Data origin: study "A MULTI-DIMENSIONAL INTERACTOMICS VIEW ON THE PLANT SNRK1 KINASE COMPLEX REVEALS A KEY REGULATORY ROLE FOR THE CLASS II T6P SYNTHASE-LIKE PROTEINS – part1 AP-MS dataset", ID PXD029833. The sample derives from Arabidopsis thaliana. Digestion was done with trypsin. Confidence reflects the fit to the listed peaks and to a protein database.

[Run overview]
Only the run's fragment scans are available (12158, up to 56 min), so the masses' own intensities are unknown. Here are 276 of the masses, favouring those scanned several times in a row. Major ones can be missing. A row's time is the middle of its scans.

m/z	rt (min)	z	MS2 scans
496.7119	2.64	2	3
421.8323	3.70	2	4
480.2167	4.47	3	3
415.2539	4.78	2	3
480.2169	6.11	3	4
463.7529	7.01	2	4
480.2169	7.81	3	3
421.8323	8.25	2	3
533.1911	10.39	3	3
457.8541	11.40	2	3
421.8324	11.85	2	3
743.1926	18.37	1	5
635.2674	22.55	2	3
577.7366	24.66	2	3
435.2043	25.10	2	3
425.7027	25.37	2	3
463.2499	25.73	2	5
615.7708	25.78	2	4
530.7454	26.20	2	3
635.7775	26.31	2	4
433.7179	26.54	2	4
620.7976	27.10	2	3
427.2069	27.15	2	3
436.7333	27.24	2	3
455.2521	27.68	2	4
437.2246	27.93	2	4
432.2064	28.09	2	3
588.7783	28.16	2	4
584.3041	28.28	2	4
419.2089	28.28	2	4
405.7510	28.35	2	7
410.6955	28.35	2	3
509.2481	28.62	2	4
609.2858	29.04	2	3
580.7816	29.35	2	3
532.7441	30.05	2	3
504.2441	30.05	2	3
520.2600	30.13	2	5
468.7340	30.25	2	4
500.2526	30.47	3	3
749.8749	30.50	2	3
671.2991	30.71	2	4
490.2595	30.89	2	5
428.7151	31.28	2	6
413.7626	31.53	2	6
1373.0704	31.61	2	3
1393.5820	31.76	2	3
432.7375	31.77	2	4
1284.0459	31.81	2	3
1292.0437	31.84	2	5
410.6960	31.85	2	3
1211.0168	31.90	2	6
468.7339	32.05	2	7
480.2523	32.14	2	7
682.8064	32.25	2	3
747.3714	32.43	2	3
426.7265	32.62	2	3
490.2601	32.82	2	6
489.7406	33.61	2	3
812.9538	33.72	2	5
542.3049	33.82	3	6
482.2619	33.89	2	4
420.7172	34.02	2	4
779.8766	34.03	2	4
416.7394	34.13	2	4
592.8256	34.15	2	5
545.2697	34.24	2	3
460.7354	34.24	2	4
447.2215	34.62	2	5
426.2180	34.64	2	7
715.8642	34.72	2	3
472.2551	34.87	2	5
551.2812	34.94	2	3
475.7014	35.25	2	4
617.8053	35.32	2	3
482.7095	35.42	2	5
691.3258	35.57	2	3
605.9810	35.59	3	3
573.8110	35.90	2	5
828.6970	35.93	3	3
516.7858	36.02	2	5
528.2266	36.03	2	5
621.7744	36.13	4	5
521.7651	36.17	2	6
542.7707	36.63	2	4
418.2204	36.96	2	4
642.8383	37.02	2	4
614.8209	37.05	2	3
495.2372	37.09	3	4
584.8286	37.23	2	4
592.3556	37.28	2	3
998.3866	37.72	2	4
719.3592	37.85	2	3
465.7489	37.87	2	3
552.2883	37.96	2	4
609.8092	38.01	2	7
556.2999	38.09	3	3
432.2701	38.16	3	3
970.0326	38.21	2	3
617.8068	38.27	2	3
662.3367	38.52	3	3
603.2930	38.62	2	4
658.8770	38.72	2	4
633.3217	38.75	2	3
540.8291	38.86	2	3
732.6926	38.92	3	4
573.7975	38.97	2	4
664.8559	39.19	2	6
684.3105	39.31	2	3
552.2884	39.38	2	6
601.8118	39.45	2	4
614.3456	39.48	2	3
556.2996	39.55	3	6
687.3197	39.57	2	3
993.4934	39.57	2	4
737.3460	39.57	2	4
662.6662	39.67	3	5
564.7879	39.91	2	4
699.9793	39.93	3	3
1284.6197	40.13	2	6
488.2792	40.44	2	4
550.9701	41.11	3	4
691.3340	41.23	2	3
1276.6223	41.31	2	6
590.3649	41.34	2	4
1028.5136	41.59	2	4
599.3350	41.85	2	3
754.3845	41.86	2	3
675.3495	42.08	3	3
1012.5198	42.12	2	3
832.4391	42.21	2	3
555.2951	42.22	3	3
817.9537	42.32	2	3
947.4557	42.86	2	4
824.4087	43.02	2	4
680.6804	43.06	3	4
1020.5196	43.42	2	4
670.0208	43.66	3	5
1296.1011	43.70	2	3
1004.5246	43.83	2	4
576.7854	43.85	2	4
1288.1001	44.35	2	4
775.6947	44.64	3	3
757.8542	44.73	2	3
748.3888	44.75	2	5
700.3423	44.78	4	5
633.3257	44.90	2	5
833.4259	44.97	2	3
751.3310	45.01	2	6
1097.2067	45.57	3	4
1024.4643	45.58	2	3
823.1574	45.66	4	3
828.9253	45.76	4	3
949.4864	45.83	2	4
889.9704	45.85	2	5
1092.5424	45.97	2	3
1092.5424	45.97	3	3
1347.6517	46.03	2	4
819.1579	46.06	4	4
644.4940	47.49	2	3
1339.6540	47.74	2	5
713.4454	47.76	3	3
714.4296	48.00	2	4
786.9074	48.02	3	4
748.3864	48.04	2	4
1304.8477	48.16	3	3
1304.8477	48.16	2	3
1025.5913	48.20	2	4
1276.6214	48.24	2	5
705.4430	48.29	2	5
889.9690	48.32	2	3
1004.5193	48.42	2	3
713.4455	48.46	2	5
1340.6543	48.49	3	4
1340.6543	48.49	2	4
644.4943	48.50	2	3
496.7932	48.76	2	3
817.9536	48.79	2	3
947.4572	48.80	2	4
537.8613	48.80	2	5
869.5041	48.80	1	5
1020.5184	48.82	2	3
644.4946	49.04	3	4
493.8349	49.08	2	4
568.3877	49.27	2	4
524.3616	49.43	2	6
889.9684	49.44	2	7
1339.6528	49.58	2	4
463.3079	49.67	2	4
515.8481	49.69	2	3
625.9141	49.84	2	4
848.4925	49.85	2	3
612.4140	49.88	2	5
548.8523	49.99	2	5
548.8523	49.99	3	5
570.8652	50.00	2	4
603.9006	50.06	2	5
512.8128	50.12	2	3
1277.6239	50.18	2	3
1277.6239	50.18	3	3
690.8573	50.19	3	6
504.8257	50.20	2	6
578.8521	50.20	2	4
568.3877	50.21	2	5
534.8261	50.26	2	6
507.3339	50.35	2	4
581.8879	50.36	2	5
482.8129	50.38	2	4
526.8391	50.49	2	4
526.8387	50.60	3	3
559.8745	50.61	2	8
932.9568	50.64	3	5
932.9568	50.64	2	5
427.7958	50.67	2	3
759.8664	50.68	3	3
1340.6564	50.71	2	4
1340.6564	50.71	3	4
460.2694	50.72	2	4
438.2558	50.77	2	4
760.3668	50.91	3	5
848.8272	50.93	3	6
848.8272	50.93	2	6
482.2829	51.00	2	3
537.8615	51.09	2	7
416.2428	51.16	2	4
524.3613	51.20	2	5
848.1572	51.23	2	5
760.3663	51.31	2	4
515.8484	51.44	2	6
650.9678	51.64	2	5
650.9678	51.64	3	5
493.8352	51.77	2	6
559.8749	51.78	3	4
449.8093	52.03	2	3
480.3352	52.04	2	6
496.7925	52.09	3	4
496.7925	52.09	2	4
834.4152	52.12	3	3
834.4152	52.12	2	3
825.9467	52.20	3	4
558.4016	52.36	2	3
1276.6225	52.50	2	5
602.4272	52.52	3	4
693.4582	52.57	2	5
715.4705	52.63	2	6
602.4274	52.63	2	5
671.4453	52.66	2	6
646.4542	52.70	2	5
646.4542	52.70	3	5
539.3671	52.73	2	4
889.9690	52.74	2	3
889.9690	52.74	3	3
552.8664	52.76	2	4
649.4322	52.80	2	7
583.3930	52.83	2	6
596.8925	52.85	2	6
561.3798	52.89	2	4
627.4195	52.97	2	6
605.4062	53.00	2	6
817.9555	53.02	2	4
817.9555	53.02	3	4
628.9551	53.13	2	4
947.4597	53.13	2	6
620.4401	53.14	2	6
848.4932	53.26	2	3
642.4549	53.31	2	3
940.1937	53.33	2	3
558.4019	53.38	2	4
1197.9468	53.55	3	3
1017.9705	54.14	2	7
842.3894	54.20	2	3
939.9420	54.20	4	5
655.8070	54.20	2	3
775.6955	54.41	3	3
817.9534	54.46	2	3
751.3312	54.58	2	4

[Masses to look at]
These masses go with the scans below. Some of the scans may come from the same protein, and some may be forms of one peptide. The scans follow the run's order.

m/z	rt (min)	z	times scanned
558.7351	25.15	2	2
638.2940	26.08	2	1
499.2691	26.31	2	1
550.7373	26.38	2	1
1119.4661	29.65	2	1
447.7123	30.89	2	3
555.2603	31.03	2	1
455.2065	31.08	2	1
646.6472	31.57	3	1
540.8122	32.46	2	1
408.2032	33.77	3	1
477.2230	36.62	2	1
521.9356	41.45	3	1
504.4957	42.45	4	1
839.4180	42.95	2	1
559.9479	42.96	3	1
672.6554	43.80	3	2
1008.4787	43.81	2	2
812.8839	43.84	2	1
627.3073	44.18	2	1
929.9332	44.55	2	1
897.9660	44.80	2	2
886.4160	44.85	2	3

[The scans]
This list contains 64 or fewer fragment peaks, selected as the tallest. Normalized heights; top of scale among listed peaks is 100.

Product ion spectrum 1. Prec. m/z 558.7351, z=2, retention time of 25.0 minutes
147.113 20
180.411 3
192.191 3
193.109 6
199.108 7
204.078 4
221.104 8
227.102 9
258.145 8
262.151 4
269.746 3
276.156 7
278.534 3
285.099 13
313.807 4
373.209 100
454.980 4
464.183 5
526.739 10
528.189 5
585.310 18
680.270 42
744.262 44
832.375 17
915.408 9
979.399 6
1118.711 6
Assignments:
147.11  y1
276.16  y2
373.21  y3
832.38  y7
979.40  y8
285.10  b2
528.19  b4
744.26  b6
258.15  y2-H2O
915.41  y8-CH4SO
221.10  b2-CH4SO
526.74  prec-CH4SO++
199.11  internal-PE-CO
227.10  internal-PE
Sequences that fit:
  HM[Oxidation]NETDPEK - 0.99
Protein: hypothetical protein (At3g17300, A0A384L5T1)

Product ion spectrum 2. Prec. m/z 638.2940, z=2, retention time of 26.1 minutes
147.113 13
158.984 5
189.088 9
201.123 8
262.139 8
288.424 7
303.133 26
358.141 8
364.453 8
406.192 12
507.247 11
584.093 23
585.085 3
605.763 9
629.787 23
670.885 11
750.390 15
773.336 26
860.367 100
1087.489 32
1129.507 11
Assignments:
147.11  y1
262.14  y2
406.19  y4
507.25  y5
773.34  y7
860.37  y8
1087.49  y10
189.09  b2
303.13  b3
629.79  prec-NH3++
201.12  internal-LS
Sequences that fit:
  TSNLSHETSGDK - 0.99
Protein: Exosome complex exonuclease RRP44 homolog A (RRP44A, Q9SHL7)

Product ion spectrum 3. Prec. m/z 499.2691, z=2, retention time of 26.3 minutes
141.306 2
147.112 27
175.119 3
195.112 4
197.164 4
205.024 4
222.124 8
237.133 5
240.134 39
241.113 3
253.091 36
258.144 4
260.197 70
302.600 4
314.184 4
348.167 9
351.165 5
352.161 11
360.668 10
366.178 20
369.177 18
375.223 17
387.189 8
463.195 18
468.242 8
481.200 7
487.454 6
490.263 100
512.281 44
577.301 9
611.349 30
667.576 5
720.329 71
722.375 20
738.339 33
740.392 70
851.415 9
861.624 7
Assignments:
147.11  y1
260.20  y2
375.22  y3
512.28  y4
611.35  y5
740.39  y6
258.14  b2
387.19  b3
738.34  b6
851.42  b7
722.38  y6-H2O
240.13  b2-H2O
369.18  b3-H2O
468.24  b4-H2O
720.33  b6-H2O
360.67  b6-H2O++
490.26  prec-H2O++
237.13  internal-VH
253.09  internal-HD
348.17  internal-EVH-H2O
352.16  internal-VHD
366.18  internal-EVH
481.20  internal-EVHD
Sequences that fit:
  EKEVHDLK - 0.99
Protein: Peroxisomal and mitochondrial division factor 2 (PMD2, Q9SHJ6)

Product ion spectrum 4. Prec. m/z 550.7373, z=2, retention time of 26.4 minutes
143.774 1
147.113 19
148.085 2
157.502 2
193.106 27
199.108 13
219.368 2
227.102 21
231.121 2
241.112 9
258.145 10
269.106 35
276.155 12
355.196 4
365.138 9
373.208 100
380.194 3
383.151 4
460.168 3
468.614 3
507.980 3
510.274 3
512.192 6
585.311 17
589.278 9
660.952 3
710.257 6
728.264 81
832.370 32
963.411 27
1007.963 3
Compared with scan 1, the neutral mass is about 16.00 Da lighter. The peaks in common include scan 1's y1, y2, y3 and y7. Moved by the same mass: that scan's b2 to 269.11, b4 to 512.19, b6 to 728.26, y8 to 963.41.
Assignments:
147.11  y1
276.16  y2
373.21  y3
589.28  y5
832.37  y7
963.41  y8
269.11  b2
383.15  b3
512.19  b4
728.26  b6
258.15  y2-H2O
355.20  y3-H2O
365.14  b3-H2O
710.26  b6-H2O
241.11  a2
199.11  internal-PE-CO
227.10  internal-PE
460.17  internal-NETD
Sequences that fit:
  HMNETDPEK - 0.99
Protein: hypothetical protein (At3g17300, A0A384L5T1)

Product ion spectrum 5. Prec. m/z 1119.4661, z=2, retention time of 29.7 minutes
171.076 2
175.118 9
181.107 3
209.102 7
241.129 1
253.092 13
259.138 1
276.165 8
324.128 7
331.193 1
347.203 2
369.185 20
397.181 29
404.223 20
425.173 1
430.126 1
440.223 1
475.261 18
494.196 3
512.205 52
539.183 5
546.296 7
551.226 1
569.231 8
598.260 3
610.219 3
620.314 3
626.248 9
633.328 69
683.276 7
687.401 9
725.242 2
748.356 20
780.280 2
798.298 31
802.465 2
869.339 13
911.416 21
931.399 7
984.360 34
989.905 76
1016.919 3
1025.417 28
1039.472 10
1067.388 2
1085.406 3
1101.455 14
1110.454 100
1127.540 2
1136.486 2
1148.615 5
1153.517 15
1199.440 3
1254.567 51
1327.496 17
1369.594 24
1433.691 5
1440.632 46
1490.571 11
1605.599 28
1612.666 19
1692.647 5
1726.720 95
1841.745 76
Assignments:
175.12  y1
276.17  y2
347.20  y3
404.22  y4
475.26  y5
546.30  y6
633.33  y7
748.36  y8
911.42  y9
1039.47  y10
1153.52  y11
1254.57  y12
1369.59  y13
1440.63  y14
1612.67  y16
1726.72  y18
1841.75  y19
989.91  y20++
1025.42  y21++
397.18  b4
512.21  b5
569.23  b6
626.25  b7
683.28  b8
798.30  b9
869.34  b10
984.36  b11
1085.41  b12
1199.44  b13
1327.50  b14
1490.57  b15
1605.60  b16
1692.65  b17
259.14  y2-NH3
1136.49  y11-NH3
1016.92  y21-NH3++
171.08  b2-H2O
494.20  b5-H2O
780.28  b9-H2O
1067.39  b12-H2O
369.19  a4
1110.45  prec-H2O++
181.11  internal-AH-CO
209.10  internal-AH
253.09  internal-HD
324.13  internal-AHD
425.17  internal-TAHD
Sequences that fit:
  STAHDGGGDADTNQYDSAAGATR - 0.99
Protein: Transcription factor bHLH129 (BHLH129, Q9ZW81)

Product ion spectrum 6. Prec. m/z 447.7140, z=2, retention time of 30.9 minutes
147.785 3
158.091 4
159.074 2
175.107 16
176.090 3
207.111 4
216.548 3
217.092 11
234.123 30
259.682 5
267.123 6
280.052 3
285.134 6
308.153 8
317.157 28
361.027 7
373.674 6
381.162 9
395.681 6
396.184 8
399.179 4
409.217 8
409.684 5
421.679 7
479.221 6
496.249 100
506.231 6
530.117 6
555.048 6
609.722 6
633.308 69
Assignments:
409.22  y3
496.25  y4
633.31  y5
317.16  y5++
399.18  b3
158.09  y1-NH3
479.22  y4-NH3
308.15  y5-H2O++
381.16  b3-H2O
234.12  a2
285.13  internal-FH
Sequences that fit:
  NFHSFSR - 0.90
Protein: Alpha,alpha-trehalose-phosphate synthase [UDP-forming] 5 (TPS5, O23617)

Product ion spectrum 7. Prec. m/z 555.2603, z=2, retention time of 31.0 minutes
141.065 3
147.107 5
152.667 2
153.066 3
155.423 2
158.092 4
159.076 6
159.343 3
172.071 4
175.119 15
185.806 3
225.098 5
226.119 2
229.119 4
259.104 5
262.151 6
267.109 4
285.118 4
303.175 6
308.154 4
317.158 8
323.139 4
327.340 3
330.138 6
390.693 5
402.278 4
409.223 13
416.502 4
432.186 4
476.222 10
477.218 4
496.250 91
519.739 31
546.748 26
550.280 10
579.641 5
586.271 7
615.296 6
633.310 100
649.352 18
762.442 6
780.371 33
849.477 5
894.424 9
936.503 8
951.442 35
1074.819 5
Against scan 6, this peptide measures about 215.09 Da heavier. Recurring here: scan 6's y3, y4, y5 and y5++.
Assignments:
175.12  y1
262.15  y2
409.22  y3
496.25  y4
633.31  y5
317.16  y5++
780.37  y6
390.69  y6++
894.42  y7
951.44  y8
476.22  y8++
519.74  y9++
159.08  b2
330.14  b4
477.22  b5
158.09  y1-NH3
615.30  y5-H2O
308.15  y5-H2O++
141.07  b2-H2O
546.75  prec-NH3++
172.07  internal-GN
225.10  internal-HS
259.10  internal-SGN
Sequences that fit:
  ASGNFHSFSR - 0.99
Protein: Alpha,alpha-trehalose-phosphate synthase [UDP-forming] 5 (TPS5, O23617)

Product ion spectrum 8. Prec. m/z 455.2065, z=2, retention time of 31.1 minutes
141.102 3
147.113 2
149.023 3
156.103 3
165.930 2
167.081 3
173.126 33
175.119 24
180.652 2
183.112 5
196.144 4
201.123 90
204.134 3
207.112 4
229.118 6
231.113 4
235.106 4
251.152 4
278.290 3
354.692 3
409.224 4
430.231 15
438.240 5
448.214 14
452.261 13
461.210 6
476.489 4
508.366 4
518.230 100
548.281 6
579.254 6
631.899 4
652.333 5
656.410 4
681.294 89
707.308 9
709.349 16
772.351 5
Assignments:
175.12  y1
461.21  y4
231.11  y4++
518.23  y5
681.29  y6
229.12  b2
201.12  a2
Sequences that fit:
  DLYGGNDR - 0.90
Protein: hypothetical protein (AN1_LOCUS26742, A0A654GF01)

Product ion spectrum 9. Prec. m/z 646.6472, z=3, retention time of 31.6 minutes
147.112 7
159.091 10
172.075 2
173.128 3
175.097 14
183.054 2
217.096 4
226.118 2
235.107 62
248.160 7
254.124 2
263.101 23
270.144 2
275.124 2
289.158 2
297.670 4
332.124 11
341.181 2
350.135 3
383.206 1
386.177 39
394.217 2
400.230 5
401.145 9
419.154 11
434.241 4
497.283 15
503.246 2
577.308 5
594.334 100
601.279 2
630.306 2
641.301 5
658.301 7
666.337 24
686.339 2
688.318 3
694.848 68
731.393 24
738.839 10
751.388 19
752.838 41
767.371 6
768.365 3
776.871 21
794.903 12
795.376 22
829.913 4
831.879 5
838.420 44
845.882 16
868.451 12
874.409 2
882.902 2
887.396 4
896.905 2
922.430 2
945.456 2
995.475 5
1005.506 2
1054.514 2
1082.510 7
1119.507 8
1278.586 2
Assignments:
400.23  y3
497.28  y4
594.33  y5
297.67  y5++
731.39  y6
868.45  y7
1005.51  y8
666.34  y11++
694.85  y12++
751.39  y13++
794.90  y14++
838.42  y15++
263.10  b2
350.14  b3
383.21  y3-NH3
577.31  y5-NH3
289.16  y5-NH3++
686.34  y12-NH3++
829.91  y15-NH3++
332.12  b3-H2O
419.15  b4-H2O
235.11  a2
226.12  internal-PQ
275.12  internal-HH
601.28  internal-PQTHH
Sequences that fit:
  DFSSLGPQTHHHPPPQR - 0.99
Protein: Transcription factor bHLH129 (BHLH129, Q9ZW81)

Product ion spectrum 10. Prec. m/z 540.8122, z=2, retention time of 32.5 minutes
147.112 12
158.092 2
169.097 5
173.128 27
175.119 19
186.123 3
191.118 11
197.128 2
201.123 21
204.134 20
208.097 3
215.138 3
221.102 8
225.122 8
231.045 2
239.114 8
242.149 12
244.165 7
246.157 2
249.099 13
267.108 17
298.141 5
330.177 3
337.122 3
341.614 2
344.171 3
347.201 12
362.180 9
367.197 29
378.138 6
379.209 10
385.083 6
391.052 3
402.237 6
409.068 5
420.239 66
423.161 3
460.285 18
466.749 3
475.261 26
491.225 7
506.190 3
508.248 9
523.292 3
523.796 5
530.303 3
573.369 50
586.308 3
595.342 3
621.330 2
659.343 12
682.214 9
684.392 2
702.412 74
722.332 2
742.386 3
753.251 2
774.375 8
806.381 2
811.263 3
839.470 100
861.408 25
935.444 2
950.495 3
Assignments:
175.12  y1
246.16  y2
347.20  y3
460.29  y4
573.37  y5
702.41  y6
839.47  y7
420.24  y7++
242.15  b2
379.21  b3
508.25  b4
621.33  b5
158.09  y1-NH3
330.18  y3-NH3
950.50  y8-NH3
475.26  y8-H2O++
225.12  b2-NH3
362.18  b3-NH3
491.23  b4-NH3
197.13  internal-IT-H2O
215.14  internal-IT
239.11  internal-HE-CO
249.10  internal-HE-H2O
267.11  internal-HE
Sequences that fit:
  LQHELITAR - 0.99
Protein: Peroxisomal and mitochondrial division factor 2 (PMD2, Q9SHJ6)
Likely interfering peptide: AFSDEQINR (2+), giving y4 530.30, y5 659.34, y6 774.38, y7 861.41

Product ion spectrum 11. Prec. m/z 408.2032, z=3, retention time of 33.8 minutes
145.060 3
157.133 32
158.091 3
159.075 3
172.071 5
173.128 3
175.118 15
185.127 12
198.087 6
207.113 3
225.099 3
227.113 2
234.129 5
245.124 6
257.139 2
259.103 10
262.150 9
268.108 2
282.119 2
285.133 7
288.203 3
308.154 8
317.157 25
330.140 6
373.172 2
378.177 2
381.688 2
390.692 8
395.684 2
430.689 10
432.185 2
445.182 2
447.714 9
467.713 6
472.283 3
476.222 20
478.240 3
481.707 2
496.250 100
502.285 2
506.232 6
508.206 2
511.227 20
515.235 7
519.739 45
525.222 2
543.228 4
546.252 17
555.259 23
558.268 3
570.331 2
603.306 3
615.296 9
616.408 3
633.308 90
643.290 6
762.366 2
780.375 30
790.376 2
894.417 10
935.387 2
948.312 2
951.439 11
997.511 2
Compared with scan 7, this peptide measures about 113.08 Da heavier. Recurring here: scan 7's y5, y5++, y6, y6++, y7, y8, y8++ and y9++.
Assignments:
175.12  y1
262.15  y2
496.25  y4
633.31  y5
317.16  y5++
780.38  y6
390.69  y6++
894.42  y7
447.71  y7++
951.44  y8
476.22  y8++
519.74  y9++
555.26  y10++
185.13  b2
158.09  y1-NH3
245.12  y2-NH3
478.24  y4-H2O
615.30  y5-H2O
308.15  y5-H2O++
762.37  y6-H2O
381.69  y6-H2O++
467.71  y8-NH3++
511.23  y9-NH3++
546.25  y10-H2O++
157.13  a2
145.06  internal-SG
159.08  internal-AS
172.07  internal-GN
225.10  internal-HS
257.14  internal-FH-CO
259.10  internal-SGN
285.13  internal-FH
330.14  internal-ASGN
Sequences that fit:
  LASGNFHSFSR - 0.99
Protein: Alpha,alpha-trehalose-phosphate synthase [UDP-forming] 5 (TPS5, O23617)

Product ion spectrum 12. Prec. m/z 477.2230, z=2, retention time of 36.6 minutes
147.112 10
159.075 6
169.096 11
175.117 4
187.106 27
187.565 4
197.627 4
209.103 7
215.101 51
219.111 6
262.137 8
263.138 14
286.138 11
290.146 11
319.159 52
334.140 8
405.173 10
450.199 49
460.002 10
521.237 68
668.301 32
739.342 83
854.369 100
Assignments:
147.11  y1
262.14  y2
319.16  y3
450.20  y4
521.24  y5
668.30  y6
739.34  y7
854.37  y8
215.10  b2
286.14  b3
187.11  a2
219.11  internal-AF
290.15  internal-AFA
334.14  internal-DAF
405.17  internal-DAFA
Sequences that fit:
  VDAFAMGDK - 0.99
Protein: hypothetical protein (AN1_LOCUS26742, A0A654GF01)

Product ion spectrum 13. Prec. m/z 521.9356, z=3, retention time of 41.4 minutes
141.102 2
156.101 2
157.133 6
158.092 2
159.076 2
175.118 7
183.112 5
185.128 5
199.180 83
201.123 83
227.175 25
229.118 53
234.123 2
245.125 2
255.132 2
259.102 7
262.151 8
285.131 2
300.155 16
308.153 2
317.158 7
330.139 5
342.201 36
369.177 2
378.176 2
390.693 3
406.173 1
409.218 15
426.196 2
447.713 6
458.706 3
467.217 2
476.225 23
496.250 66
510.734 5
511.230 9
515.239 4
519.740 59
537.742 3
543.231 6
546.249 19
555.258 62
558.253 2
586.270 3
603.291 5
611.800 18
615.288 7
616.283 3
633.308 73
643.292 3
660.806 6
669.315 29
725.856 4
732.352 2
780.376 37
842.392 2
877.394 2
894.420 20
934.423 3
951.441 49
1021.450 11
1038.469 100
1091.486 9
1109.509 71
Against scan 11, the neutral mass is about 341.20 Da heavier. Shared peaks include that scan's y6, y6++, y7, y7++, y8, y8++, y9++ and y10++.
Assignments:
175.12  y1
262.15  y2
409.22  y3
496.25  y4
633.31  y5
317.16  y5++
780.38  y6
390.69  y6++
894.42  y7
447.71  y7++
951.44  y8
476.23  y8++
1038.47  y9
519.74  y9++
1109.51  y10
555.26  y10++
611.80  y11++
669.32  y12++
725.86  y13++
227.18  b2
342.20  b3
158.09  y1-NH3
245.13  y2-NH3
616.28  y5-NH3
308.15  y5-H2O++
877.39  y7-NH3
934.42  y8-NH3
467.22  y8-H2O++
1021.45  y9-NH3
510.73  y9-H2O++
511.23  y9-NH3++
546.25  y10-H2O++
603.29  y11-NH3++
660.81  y12-NH3++
199.18  a2
157.13  internal-LA-CO
159.08  internal-AS
185.13  internal-LA
201.12  internal-LD-CO
229.12  internal-LD
259.10  internal-SGN
285.13  internal-FH
300.16  internal-DLA
330.14  internal-ASGN
406.17  internal-SGNF
Sequences that fit:
  LLDLASGNFHSFSR - 0.99
Protein: Alpha,alpha-trehalose-phosphate synthase [UDP-forming] 5 (TPS5, O23617)

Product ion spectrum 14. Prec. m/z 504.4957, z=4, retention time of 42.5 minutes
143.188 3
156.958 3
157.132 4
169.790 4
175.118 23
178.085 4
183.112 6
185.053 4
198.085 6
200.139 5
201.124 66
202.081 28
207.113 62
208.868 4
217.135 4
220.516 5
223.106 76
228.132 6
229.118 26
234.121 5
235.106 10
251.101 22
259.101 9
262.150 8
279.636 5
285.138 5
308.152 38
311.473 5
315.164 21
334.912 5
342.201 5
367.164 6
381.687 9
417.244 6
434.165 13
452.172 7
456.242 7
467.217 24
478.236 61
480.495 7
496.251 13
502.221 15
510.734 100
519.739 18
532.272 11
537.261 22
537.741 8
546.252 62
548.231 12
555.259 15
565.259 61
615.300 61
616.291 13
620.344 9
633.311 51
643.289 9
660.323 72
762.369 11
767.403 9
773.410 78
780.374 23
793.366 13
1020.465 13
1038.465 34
Compared with scan 13, this peptide measures about 451.17 Da heavier. Recurring here: that scan's y1, y2, y4, y5, y6, y9, y9++ and y10++. Moved by the same mass: that scan's b3 to 793.37 (b7 here).
Assignments:
175.12  y1
262.15  y2
496.25  y4
633.31  y5
780.37  y6
1038.47  y9
519.74  y9++
555.26  y10++
251.10  b2
452.17  b4
565.26  b5
793.37  b7
478.24  y4-H2O
615.30  y5-H2O
308.15  y5-H2O++
762.37  y6-H2O
381.69  y6-H2O++
467.22  y8-H2O++
1020.47  y9-H2O
510.73  y9-H2O++
546.25  y10-H2O++
434.17  b4-H2O
548.23  b5-NH3
660.32  b6-H2O
223.11  a2
537.26  a5
200.14  internal-NL-CO
201.12  internal-LD-CO
202.08  internal-SN
207.11  internal-SF-CO
228.13  internal-NL
229.12  internal-LD
235.11  internal-SF
259.10  internal-SGN
315.16  internal-SNL
342.20  internal-LLD
456.24  internal-NLLD
Sequences that fit:
  SYSNLLDLASGNFHSFSR - 0.99
Protein: Alpha,alpha-trehalose-phosphate synthase [UDP-forming] 5 (TPS5, O23617)

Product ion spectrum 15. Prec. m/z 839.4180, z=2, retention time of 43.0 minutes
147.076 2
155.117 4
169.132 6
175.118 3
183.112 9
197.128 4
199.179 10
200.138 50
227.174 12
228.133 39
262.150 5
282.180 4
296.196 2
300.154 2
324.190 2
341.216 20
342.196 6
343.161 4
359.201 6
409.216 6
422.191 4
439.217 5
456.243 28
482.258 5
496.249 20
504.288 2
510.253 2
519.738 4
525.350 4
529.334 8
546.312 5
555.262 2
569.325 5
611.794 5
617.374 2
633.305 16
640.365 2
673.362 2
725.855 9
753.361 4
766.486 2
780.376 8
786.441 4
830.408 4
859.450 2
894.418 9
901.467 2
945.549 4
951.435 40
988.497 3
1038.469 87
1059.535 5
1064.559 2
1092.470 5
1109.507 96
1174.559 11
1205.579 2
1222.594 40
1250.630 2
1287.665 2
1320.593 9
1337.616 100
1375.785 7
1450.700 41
Relative to scan 13, the neutral mass is about 114.04 Da heavier. Recurring here: that scan's y7, y8, y9, y9++, y10, y10++, y11++ and y13++. Moved by the same mass: that scan's b2 to 341.22 (b3 here), b3 to 456.24 (b4 here).
Assignments:
175.12  y1
262.15  y2
409.22  y3
496.25  y4
633.31  y5
780.38  y6
894.42  y7
951.44  y8
1038.47  y9
519.74  y9++
1109.51  y10
555.26  y10++
1222.59  y11
611.79  y11++
1337.62  y12
1450.70  y13
725.86  y13++
228.13  b2
341.22  b3
456.24  b4
569.33  b5
640.37  b6
1092.47  y10-NH3
1320.59  y12-NH3
324.19  b3-NH3
439.22  b4-NH3
200.14  a2
830.41  prec-H2O++
199.18  internal-LL-CO
227.17  internal-LL
300.15  internal-DLA
Sequences that fit:
  NLLDLASGNFHSFSR - 0.99
Protein: Alpha,alpha-trehalose-phosphate synthase [UDP-forming] 5 (TPS5, O23617)

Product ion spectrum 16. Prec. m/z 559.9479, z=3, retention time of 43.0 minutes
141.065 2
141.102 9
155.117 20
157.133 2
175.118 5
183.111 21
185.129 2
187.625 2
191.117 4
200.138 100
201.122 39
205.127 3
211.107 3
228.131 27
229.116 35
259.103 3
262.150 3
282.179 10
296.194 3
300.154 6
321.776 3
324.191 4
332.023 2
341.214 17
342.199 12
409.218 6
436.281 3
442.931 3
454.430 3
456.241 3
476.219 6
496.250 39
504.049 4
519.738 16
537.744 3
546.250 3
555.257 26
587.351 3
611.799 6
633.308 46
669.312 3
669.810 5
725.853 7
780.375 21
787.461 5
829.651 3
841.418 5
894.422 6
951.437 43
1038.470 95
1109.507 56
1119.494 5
The same neutral mass as scan 15, at another charge and at about the same time. The peaks in common include scan 15's y7, y8, y9, y9++, y10, y10++, y11++ and y13++.
Assignments:
175.12  y1
262.15  y2
409.22  y3
496.25  y4
633.31  y5
780.38  y6
894.42  y7
951.44  y8
476.22  y8++
1038.47  y9
519.74  y9++
1109.51  y10
555.26  y10++
611.80  y11++
669.31  y12++
725.85  y13++
228.13  b2
341.21  b3
456.24  b4
546.25  y10-H2O++
211.11  b2-NH3
324.19  b3-NH3
200.14  a2
157.13  internal-LA-CO
185.13  internal-LA
201.12  internal-LD-CO
229.12  internal-LD
259.10  internal-SGN
300.15  internal-DLA
342.20  internal-LLD
669.81  y12++ 13C
Sequences that fit:
  NLLDLASGNFHSFSR - 0.99
Protein: Alpha,alpha-trehalose-phosphate synthase [UDP-forming] 5 (TPS5, O23617)

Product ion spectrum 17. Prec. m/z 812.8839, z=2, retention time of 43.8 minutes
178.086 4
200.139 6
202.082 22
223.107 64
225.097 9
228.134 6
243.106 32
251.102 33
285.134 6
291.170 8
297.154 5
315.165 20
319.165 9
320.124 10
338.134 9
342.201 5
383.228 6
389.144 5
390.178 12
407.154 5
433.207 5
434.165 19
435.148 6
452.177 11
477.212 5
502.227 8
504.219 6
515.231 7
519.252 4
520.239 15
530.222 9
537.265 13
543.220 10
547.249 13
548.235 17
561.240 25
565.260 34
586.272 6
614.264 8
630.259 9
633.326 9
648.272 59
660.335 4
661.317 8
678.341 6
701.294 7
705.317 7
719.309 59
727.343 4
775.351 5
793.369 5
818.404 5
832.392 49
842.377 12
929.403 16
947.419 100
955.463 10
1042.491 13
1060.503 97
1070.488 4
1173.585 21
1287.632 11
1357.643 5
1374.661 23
Compared with scan 14, this peptide measures about 390.20 Da lighter. Recurring here: scan 14's b2, b4, b5 and b7. Moved by the same mass: scan 14's y5 to 243.11 (y2 here), y6 to 390.18 (y3 here), y9 to 648.27 (y6 here).
Assignments:
243.11  y2
390.18  y3
504.22  y4
561.24  y5
648.27  y6
719.31  y7
832.39  y8
947.42  y9
1060.50  y10
1173.59  y11
1287.63  y12
1374.66  y13
251.10  b2
338.13  b3
452.18  b4
565.26  b5
678.34  b6
793.37  b7
225.10  y2-H2O
630.26  y6-H2O
701.29  y7-H2O
929.40  y9-H2O
1042.49  y10-H2O
1357.64  y13-NH3
320.12  b3-H2O
434.17  b4-H2O
435.15  b4-NH3
547.25  b5-H2O
548.24  b5-NH3
660.34  b6-H2O
661.32  b6-NH3
223.11  a2
537.27  a5
200.14  internal-NL-CO
202.08  internal-SN
228.13  internal-NL
285.13  internal-FH
297.15  internal-SNL-H2O
315.17  internal-SNL
342.20  internal-LLD
Sequences that fit:
  SYSNLLDLASGNFHS - 0.99
Protein: Alpha,alpha-trehalose-phosphate synthase [UDP-forming] 5 (TPS5, O23617)

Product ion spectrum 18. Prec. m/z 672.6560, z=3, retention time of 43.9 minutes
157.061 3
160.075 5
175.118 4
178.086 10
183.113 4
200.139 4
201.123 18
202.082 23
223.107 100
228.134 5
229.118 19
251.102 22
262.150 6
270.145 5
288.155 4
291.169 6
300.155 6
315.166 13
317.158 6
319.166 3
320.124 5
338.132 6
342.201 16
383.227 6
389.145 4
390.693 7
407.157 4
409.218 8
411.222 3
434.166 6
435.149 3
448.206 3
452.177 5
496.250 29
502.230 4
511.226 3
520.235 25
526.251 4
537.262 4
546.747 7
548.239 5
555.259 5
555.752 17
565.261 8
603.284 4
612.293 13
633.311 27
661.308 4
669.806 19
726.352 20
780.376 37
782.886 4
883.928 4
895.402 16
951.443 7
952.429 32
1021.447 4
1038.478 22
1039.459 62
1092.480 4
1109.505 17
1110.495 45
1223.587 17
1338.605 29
Relative to scan 14, this peptide measures about 0.99 Da heavier. Shared peaks include that scan's b2, b4, b5, y1, y2, y4, y5 and y6. Shifted by that mass, divided by the ion's charge: that scan's y9 to 1039.46, y9++ to 520.24, y10++ to 555.75.
Assignments:
175.12  y1
262.15  y2
409.22  y3
496.25  y4
633.31  y5
317.16  y5++
780.38  y6
390.69  y6++
895.40  y7
448.21  y7++
952.43  y8
1039.46  y9
520.24  y9++
1110.50  y10
555.75  y10++
1223.59  y11
612.29  y11++
1338.61  y12
669.81  y12++
726.35  y13++
782.89  y14++
251.10  b2
338.13  b3
452.18  b4
565.26  b5
1021.45  y9-H2O
511.23  y9-H2O++
1092.48  y10-H2O
546.75  y10-H2O++
603.28  y11-H2O++
320.12  b3-H2O
434.17  b4-H2O
435.15  b4-NH3
548.24  b5-NH3
223.11  a2
537.26  a5
200.14  internal-NL-CO
201.12  internal-LD-CO
202.08  internal-SN
228.13  internal-NL
229.12  internal-LD
300.16  internal-DLA
315.17  internal-SNL
342.20  internal-LLD
407.16  internal-SGN[Deamidated]F
Sequences that fit:
  SYSNLLDLASGN[Deamidated]FHSFSR - 0.99
Protein: Alpha,alpha-trehalose-phosphate synthase [UDP-forming] 5 (TPS5, O23617)

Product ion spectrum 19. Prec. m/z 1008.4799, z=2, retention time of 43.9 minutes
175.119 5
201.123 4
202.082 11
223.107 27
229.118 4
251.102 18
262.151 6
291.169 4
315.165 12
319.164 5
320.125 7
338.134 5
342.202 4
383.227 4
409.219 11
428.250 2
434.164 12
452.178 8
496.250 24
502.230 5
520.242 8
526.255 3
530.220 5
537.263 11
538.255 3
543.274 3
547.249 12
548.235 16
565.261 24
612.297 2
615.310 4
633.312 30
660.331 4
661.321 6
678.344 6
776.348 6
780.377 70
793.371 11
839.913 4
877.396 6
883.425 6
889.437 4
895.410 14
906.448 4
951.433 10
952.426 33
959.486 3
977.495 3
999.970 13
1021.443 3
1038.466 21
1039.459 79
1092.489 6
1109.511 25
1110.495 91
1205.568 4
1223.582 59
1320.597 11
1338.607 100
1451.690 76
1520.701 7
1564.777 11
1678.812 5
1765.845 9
Same neutral mass as scan 18, in a different charge state and at about the same time. The peaks in common include scan 18's y6, y7, y8, y9, y10, y11, y11++ and y12.
Assignments:
175.12  y1
262.15  y2
409.22  y3
496.25  y4
633.31  y5
780.38  y6
895.41  y7
952.43  y8
1039.46  y9
1110.50  y10
1223.58  y11
612.30  y11++
1338.61  y12
1451.69  y13
1564.78  y14
1678.81  y15
839.91  y15++
1765.85  y16
883.43  y16++
251.10  b2
338.13  b3
452.18  b4
565.26  b5
678.34  b6
793.37  b7
906.45  b8
977.50  b9
1520.70  b14
877.40  y7-H2O
1021.44  y9-H2O
1092.49  y10-H2O
1205.57  y11-H2O
1320.60  y12-H2O
320.13  b3-H2O
434.16  b4-H2O
547.25  b5-H2O
548.24  b5-NH3
660.33  b6-H2O
661.32  b6-NH3
776.35  b7-NH3
889.44  b8-NH3
959.49  b9-H2O
223.11  a2
537.26  a5
999.97  prec-NH3++
201.12  internal-LD-CO
202.08  internal-SN
229.12  internal-LD
315.17  internal-SNL
342.20  internal-LLD
428.25  internal-SNLL
Sequences that fit:
  SYSNLLDLASGN[Deamidated]FHSFSR - 0.99
Protein: Alpha,alpha-trehalose-phosphate synthase [UDP-forming] 5 (TPS5, O23617)

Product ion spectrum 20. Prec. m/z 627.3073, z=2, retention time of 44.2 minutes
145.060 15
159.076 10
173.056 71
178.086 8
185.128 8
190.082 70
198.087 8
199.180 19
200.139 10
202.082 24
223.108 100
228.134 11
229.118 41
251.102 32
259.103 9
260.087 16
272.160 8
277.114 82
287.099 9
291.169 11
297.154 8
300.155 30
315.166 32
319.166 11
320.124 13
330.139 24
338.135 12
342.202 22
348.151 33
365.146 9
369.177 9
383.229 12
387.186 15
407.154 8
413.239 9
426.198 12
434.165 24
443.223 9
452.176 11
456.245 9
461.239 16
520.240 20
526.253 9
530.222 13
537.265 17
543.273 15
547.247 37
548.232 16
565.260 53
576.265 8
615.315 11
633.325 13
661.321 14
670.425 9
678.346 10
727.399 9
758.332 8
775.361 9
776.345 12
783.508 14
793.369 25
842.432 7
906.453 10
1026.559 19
Compared with scan 17, the neutral mass is about 371.15 Da lighter. The peaks in common include scan 17's b2, b3, b4, b5, b6 and b7. Moved by the same mass: that scan's y5 to 190.08 (y2 here), y6 to 277.11 (y3 here), y7 to 348.15 (y4 here), y8 to 461.24 (y5 here), y9 to 576.27 (y6 here).
Assignments:
190.08  y2
277.11  y3
348.15  y4
461.24  y5
576.27  y6
251.10  b2
338.14  b3
452.18  b4
565.26  b5
678.35  b6
793.37  b7
906.45  b8
173.06  y2-NH3
259.10  y3-H2O
260.09  y3-NH3
330.14  y4-H2O
443.22  y5-H2O
320.12  b3-H2O
434.17  b4-H2O
547.25  b5-H2O
548.23  b5-NH3
661.32  b6-NH3
775.36  b7-H2O
776.35  b7-NH3
223.11  a2
537.27  a5
145.06  internal-SG
159.08  internal-AS
185.13  internal-LA
200.14  internal-NL-CO
202.08  internal-SN
228.13  internal-NL
229.12  internal-LD
272.16  internal-LAS
297.15  internal-SNL-H2O
300.16  internal-DLA
315.17  internal-SNL
342.20  internal-LLD
365.15  internal-YSN
387.19  internal-DLAS
413.24  internal-LDLA
456.25  internal-NLLD
Sequences that fit:
  SYSNLLDLASGN - 0.90
Protein: Alpha,alpha-trehalose-phosphate synthase [UDP-forming] 5 (TPS5, O23617)

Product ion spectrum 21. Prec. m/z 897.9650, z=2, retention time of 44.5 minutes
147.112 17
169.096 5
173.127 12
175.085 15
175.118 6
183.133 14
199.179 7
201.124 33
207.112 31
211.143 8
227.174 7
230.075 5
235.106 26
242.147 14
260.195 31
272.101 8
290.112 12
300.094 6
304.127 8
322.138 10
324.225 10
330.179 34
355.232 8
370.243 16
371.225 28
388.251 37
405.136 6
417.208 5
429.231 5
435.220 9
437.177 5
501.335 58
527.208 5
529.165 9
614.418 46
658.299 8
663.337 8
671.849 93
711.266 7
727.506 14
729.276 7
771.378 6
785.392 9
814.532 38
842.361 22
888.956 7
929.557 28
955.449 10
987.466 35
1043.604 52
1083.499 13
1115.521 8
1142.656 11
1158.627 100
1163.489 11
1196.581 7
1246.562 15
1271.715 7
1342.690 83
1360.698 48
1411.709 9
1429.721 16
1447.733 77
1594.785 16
Assignments:
147.11  y1
260.20  y2
388.25  y3
501.34  y4
614.42  y5
727.51  y6
814.53  y7
929.56  y8
1043.60  y9
1158.63  y10
1360.70  y11
1447.73  y12
1594.79  y13
201.12  b2
435.22  b4
370.24  y3-H2O
371.23  y3-NH3
1342.69  y11-H2O
671.85  y11-H2O++
1429.72  y12-H2O
330.18  b3-H2O
417.21  b4-H2O
1163.49  b10-H2O
173.13  a2
888.96  prec-H2O++
199.18  internal-LL-CO
207.11  internal-SF-CO
227.17  internal-LL
230.08  internal-DN
235.11  internal-SF
242.15  internal-LQ
272.10  internal-SW[Oxidation]-H2O
290.11  internal-SW[Oxidation]
304.13  internal-SFS-H2O
322.14  internal-SFS
355.23  internal-LLQ
405.14  internal-SW[Oxidation]D
429.23  internal-DSLL
437.18  internal-FSW[Oxidation]
Sequences that fit:
  LSFSW[Oxidation]DNDSLLLQLK - 0.90
Protein: Alpha,alpha-trehalose-phosphate synthase [UDP-forming] 5 (TPS5, O23617)

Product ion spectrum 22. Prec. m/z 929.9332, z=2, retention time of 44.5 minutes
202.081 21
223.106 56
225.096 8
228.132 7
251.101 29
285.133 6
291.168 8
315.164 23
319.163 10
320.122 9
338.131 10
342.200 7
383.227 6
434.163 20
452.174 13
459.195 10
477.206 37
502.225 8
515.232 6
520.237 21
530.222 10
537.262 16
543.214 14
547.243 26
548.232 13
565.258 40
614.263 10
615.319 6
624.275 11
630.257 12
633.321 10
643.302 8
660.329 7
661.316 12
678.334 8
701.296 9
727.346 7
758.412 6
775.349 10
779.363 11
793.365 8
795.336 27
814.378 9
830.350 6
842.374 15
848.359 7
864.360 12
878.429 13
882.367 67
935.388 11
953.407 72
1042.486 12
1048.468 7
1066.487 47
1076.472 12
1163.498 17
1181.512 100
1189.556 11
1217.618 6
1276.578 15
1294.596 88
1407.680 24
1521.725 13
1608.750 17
Against scan 14, this peptide measures about 156.10 Da lighter. Shared peaks include scan 14's b2, b4, b5 and b7. Moved by the same mass: scan 14's y5 to 477.21 (y4 here), y6 to 624.28 (y5 here), y9 to 882.37 (y8 here).
Assignments:
477.21  y4
624.28  y5
795.34  y7
882.37  y8
953.41  y9
1066.49  y10
1181.51  y11
1294.60  y12
1407.68  y13
1521.73  y14
1608.75  y15
251.10  b2
338.13  b3
452.17  b4
565.26  b5
678.33  b6
793.37  b7
459.20  y4-H2O
864.36  y8-H2O
935.39  y9-H2O
1048.47  y10-H2O
1163.50  y11-H2O
1276.58  y12-H2O
320.12  b3-H2O
434.16  b4-H2O
547.24  b5-H2O
548.23  b5-NH3
660.33  b6-H2O
661.32  b6-NH3
775.35  b7-H2O
223.11  a2
537.26  a5
202.08  internal-SN
225.10  internal-HS
228.13  internal-NL
285.13  internal-FH
315.16  internal-SNL
342.20  internal-LLD
Sequences that fit:
  SYSNLLDLASGNFHSFS - 0.99
Protein: Alpha,alpha-trehalose-phosphate synthase [UDP-forming] 5 (TPS5, O23617)

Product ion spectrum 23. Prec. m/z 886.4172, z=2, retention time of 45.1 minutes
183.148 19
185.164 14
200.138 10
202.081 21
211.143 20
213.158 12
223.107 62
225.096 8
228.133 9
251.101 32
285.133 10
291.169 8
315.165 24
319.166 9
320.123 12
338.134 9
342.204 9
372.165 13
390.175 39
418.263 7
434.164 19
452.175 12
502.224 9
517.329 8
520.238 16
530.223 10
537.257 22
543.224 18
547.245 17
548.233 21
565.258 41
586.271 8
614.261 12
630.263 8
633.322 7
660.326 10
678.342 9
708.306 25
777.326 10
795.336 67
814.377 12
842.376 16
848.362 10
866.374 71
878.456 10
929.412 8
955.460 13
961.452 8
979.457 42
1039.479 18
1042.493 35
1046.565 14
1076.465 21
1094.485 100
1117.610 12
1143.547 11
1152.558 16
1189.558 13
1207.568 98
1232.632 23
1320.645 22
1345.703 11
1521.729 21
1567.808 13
Compared with scan 22, the neutral mass is about 87.03 Da lighter. Recurring here: that scan's b2, b3, b4, b5 and b6. Moved by the same mass: scan 22's y4 to 390.18 (y3 here), y7 to 708.31 (y6 here), y8 to 795.34 (y7 here), y9 to 866.37 (y8 here), y10 to 979.46 (y9 here).
Assignments:
390.18  y3
708.31  y6
795.34  y7
866.37  y8
979.46  y9
1094.49  y10
1207.57  y11
1320.65  y12
1521.73  y14
251.10  b2
338.13  b3
452.18  b4
565.26  b5
678.34  b6
372.17  y3-H2O
777.33  y7-H2O
848.36  y8-H2O
961.45  y9-H2O
1076.47  y10-H2O
1189.56  y11-H2O
320.12  b3-H2O
434.16  b4-H2O
547.25  b5-H2O
548.23  b5-NH3
660.33  b6-H2O
223.11  a2
200.14  internal-NL-CO
202.08  internal-SN
225.10  internal-HS
228.13  internal-NL
285.13  internal-FH
315.17  internal-SNL
Sequences that fit:
  SYSNLLDLASGNFHSF - 0.99
Protein: Alpha,alpha-trehalose-phosphate synthase [UDP-forming] 5 (TPS5, O23617)

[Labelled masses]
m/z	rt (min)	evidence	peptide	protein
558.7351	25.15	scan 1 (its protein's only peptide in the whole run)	HM[Oxidation]NETDPEK	hypothetical protein (A0A384L5T1) (rests on one peptide)
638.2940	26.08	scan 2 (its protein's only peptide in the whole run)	TSNLSHETSGDK	RRP44A (rests on one peptide)
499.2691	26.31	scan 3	EKEVHDLK	PMD2
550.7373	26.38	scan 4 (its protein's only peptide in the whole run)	HMNETDPEK	hypothetical protein (A0A384L5T1) (rests on one peptide)
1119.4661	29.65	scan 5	STAHDGGGDADTNQYDSAAGATR	BHLH129
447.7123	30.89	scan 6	NFHSFSR	TPS5
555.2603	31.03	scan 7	ASGNFHSFSR	TPS5
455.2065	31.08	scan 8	DLYGGNDR	hypothetical protein (A0A654GF01)
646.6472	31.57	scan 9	DFSSLGPQTHHHPPPQR	BHLH129
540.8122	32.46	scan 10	LQHELITAR	PMD2
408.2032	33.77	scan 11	LASGNFHSFSR	TPS5
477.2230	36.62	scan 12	VDAFAMGDK	hypothetical protein (A0A654GF01)
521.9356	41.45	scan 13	LLDLASGNFHSFSR	TPS5
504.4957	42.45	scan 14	SYSNLLDLASGNFHSFSR	TPS5
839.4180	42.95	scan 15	NLLDLASGNFHSFSR	TPS5
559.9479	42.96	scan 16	NLLDLASGNFHSFSR	TPS5
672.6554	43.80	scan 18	SYSNLLDLASGN[Deamidated]FHSFSR	TPS5
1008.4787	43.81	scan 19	SYSNLLDLASGN[Deamidated]FHSFSR	TPS5
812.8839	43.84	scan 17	SYSNLLDLASGNFHS	TPS5
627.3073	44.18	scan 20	SYSNLLDLASGN	TPS5
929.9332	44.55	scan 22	SYSNLLDLASGNFHSFS	TPS5
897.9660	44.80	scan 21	LSFSW[Oxidation]DNDSLLLQLK	TPS5
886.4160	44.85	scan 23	SYSNLLDLASGNFHSF	TPS5

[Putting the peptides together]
- Scans 3 and 10: 2 peptides of Peroxisomal and mitochondrial division factor 2 (PMD2, Q9SHJ6). These scans cover residues 114-122 and 203-210 of its 323 residues.
- Scans 5 and 9: 2 peptides of Transcription factor bHLH129 (BHLH129, Q9ZW81). These scans cover residues 9-48 of its 297 residues.
- Scans 6, 7, 11, 13, 14, 15, 16, 17, 18, 19, 20, 21, 22 and 23: 11 peptides of Alpha,alpha-trehalose-phosphate synthase [UDP-forming] 5 (TPS5, O23617). These scans cover residues 5-22 and 81-95 of its 862 residues.
- Scans 8 and 12: 2 peptides of hypothetical protein (AN1_LOCUS26742, A0A654GF01). These scans cover residues 33-40 and 120-128 of its 1270 residues.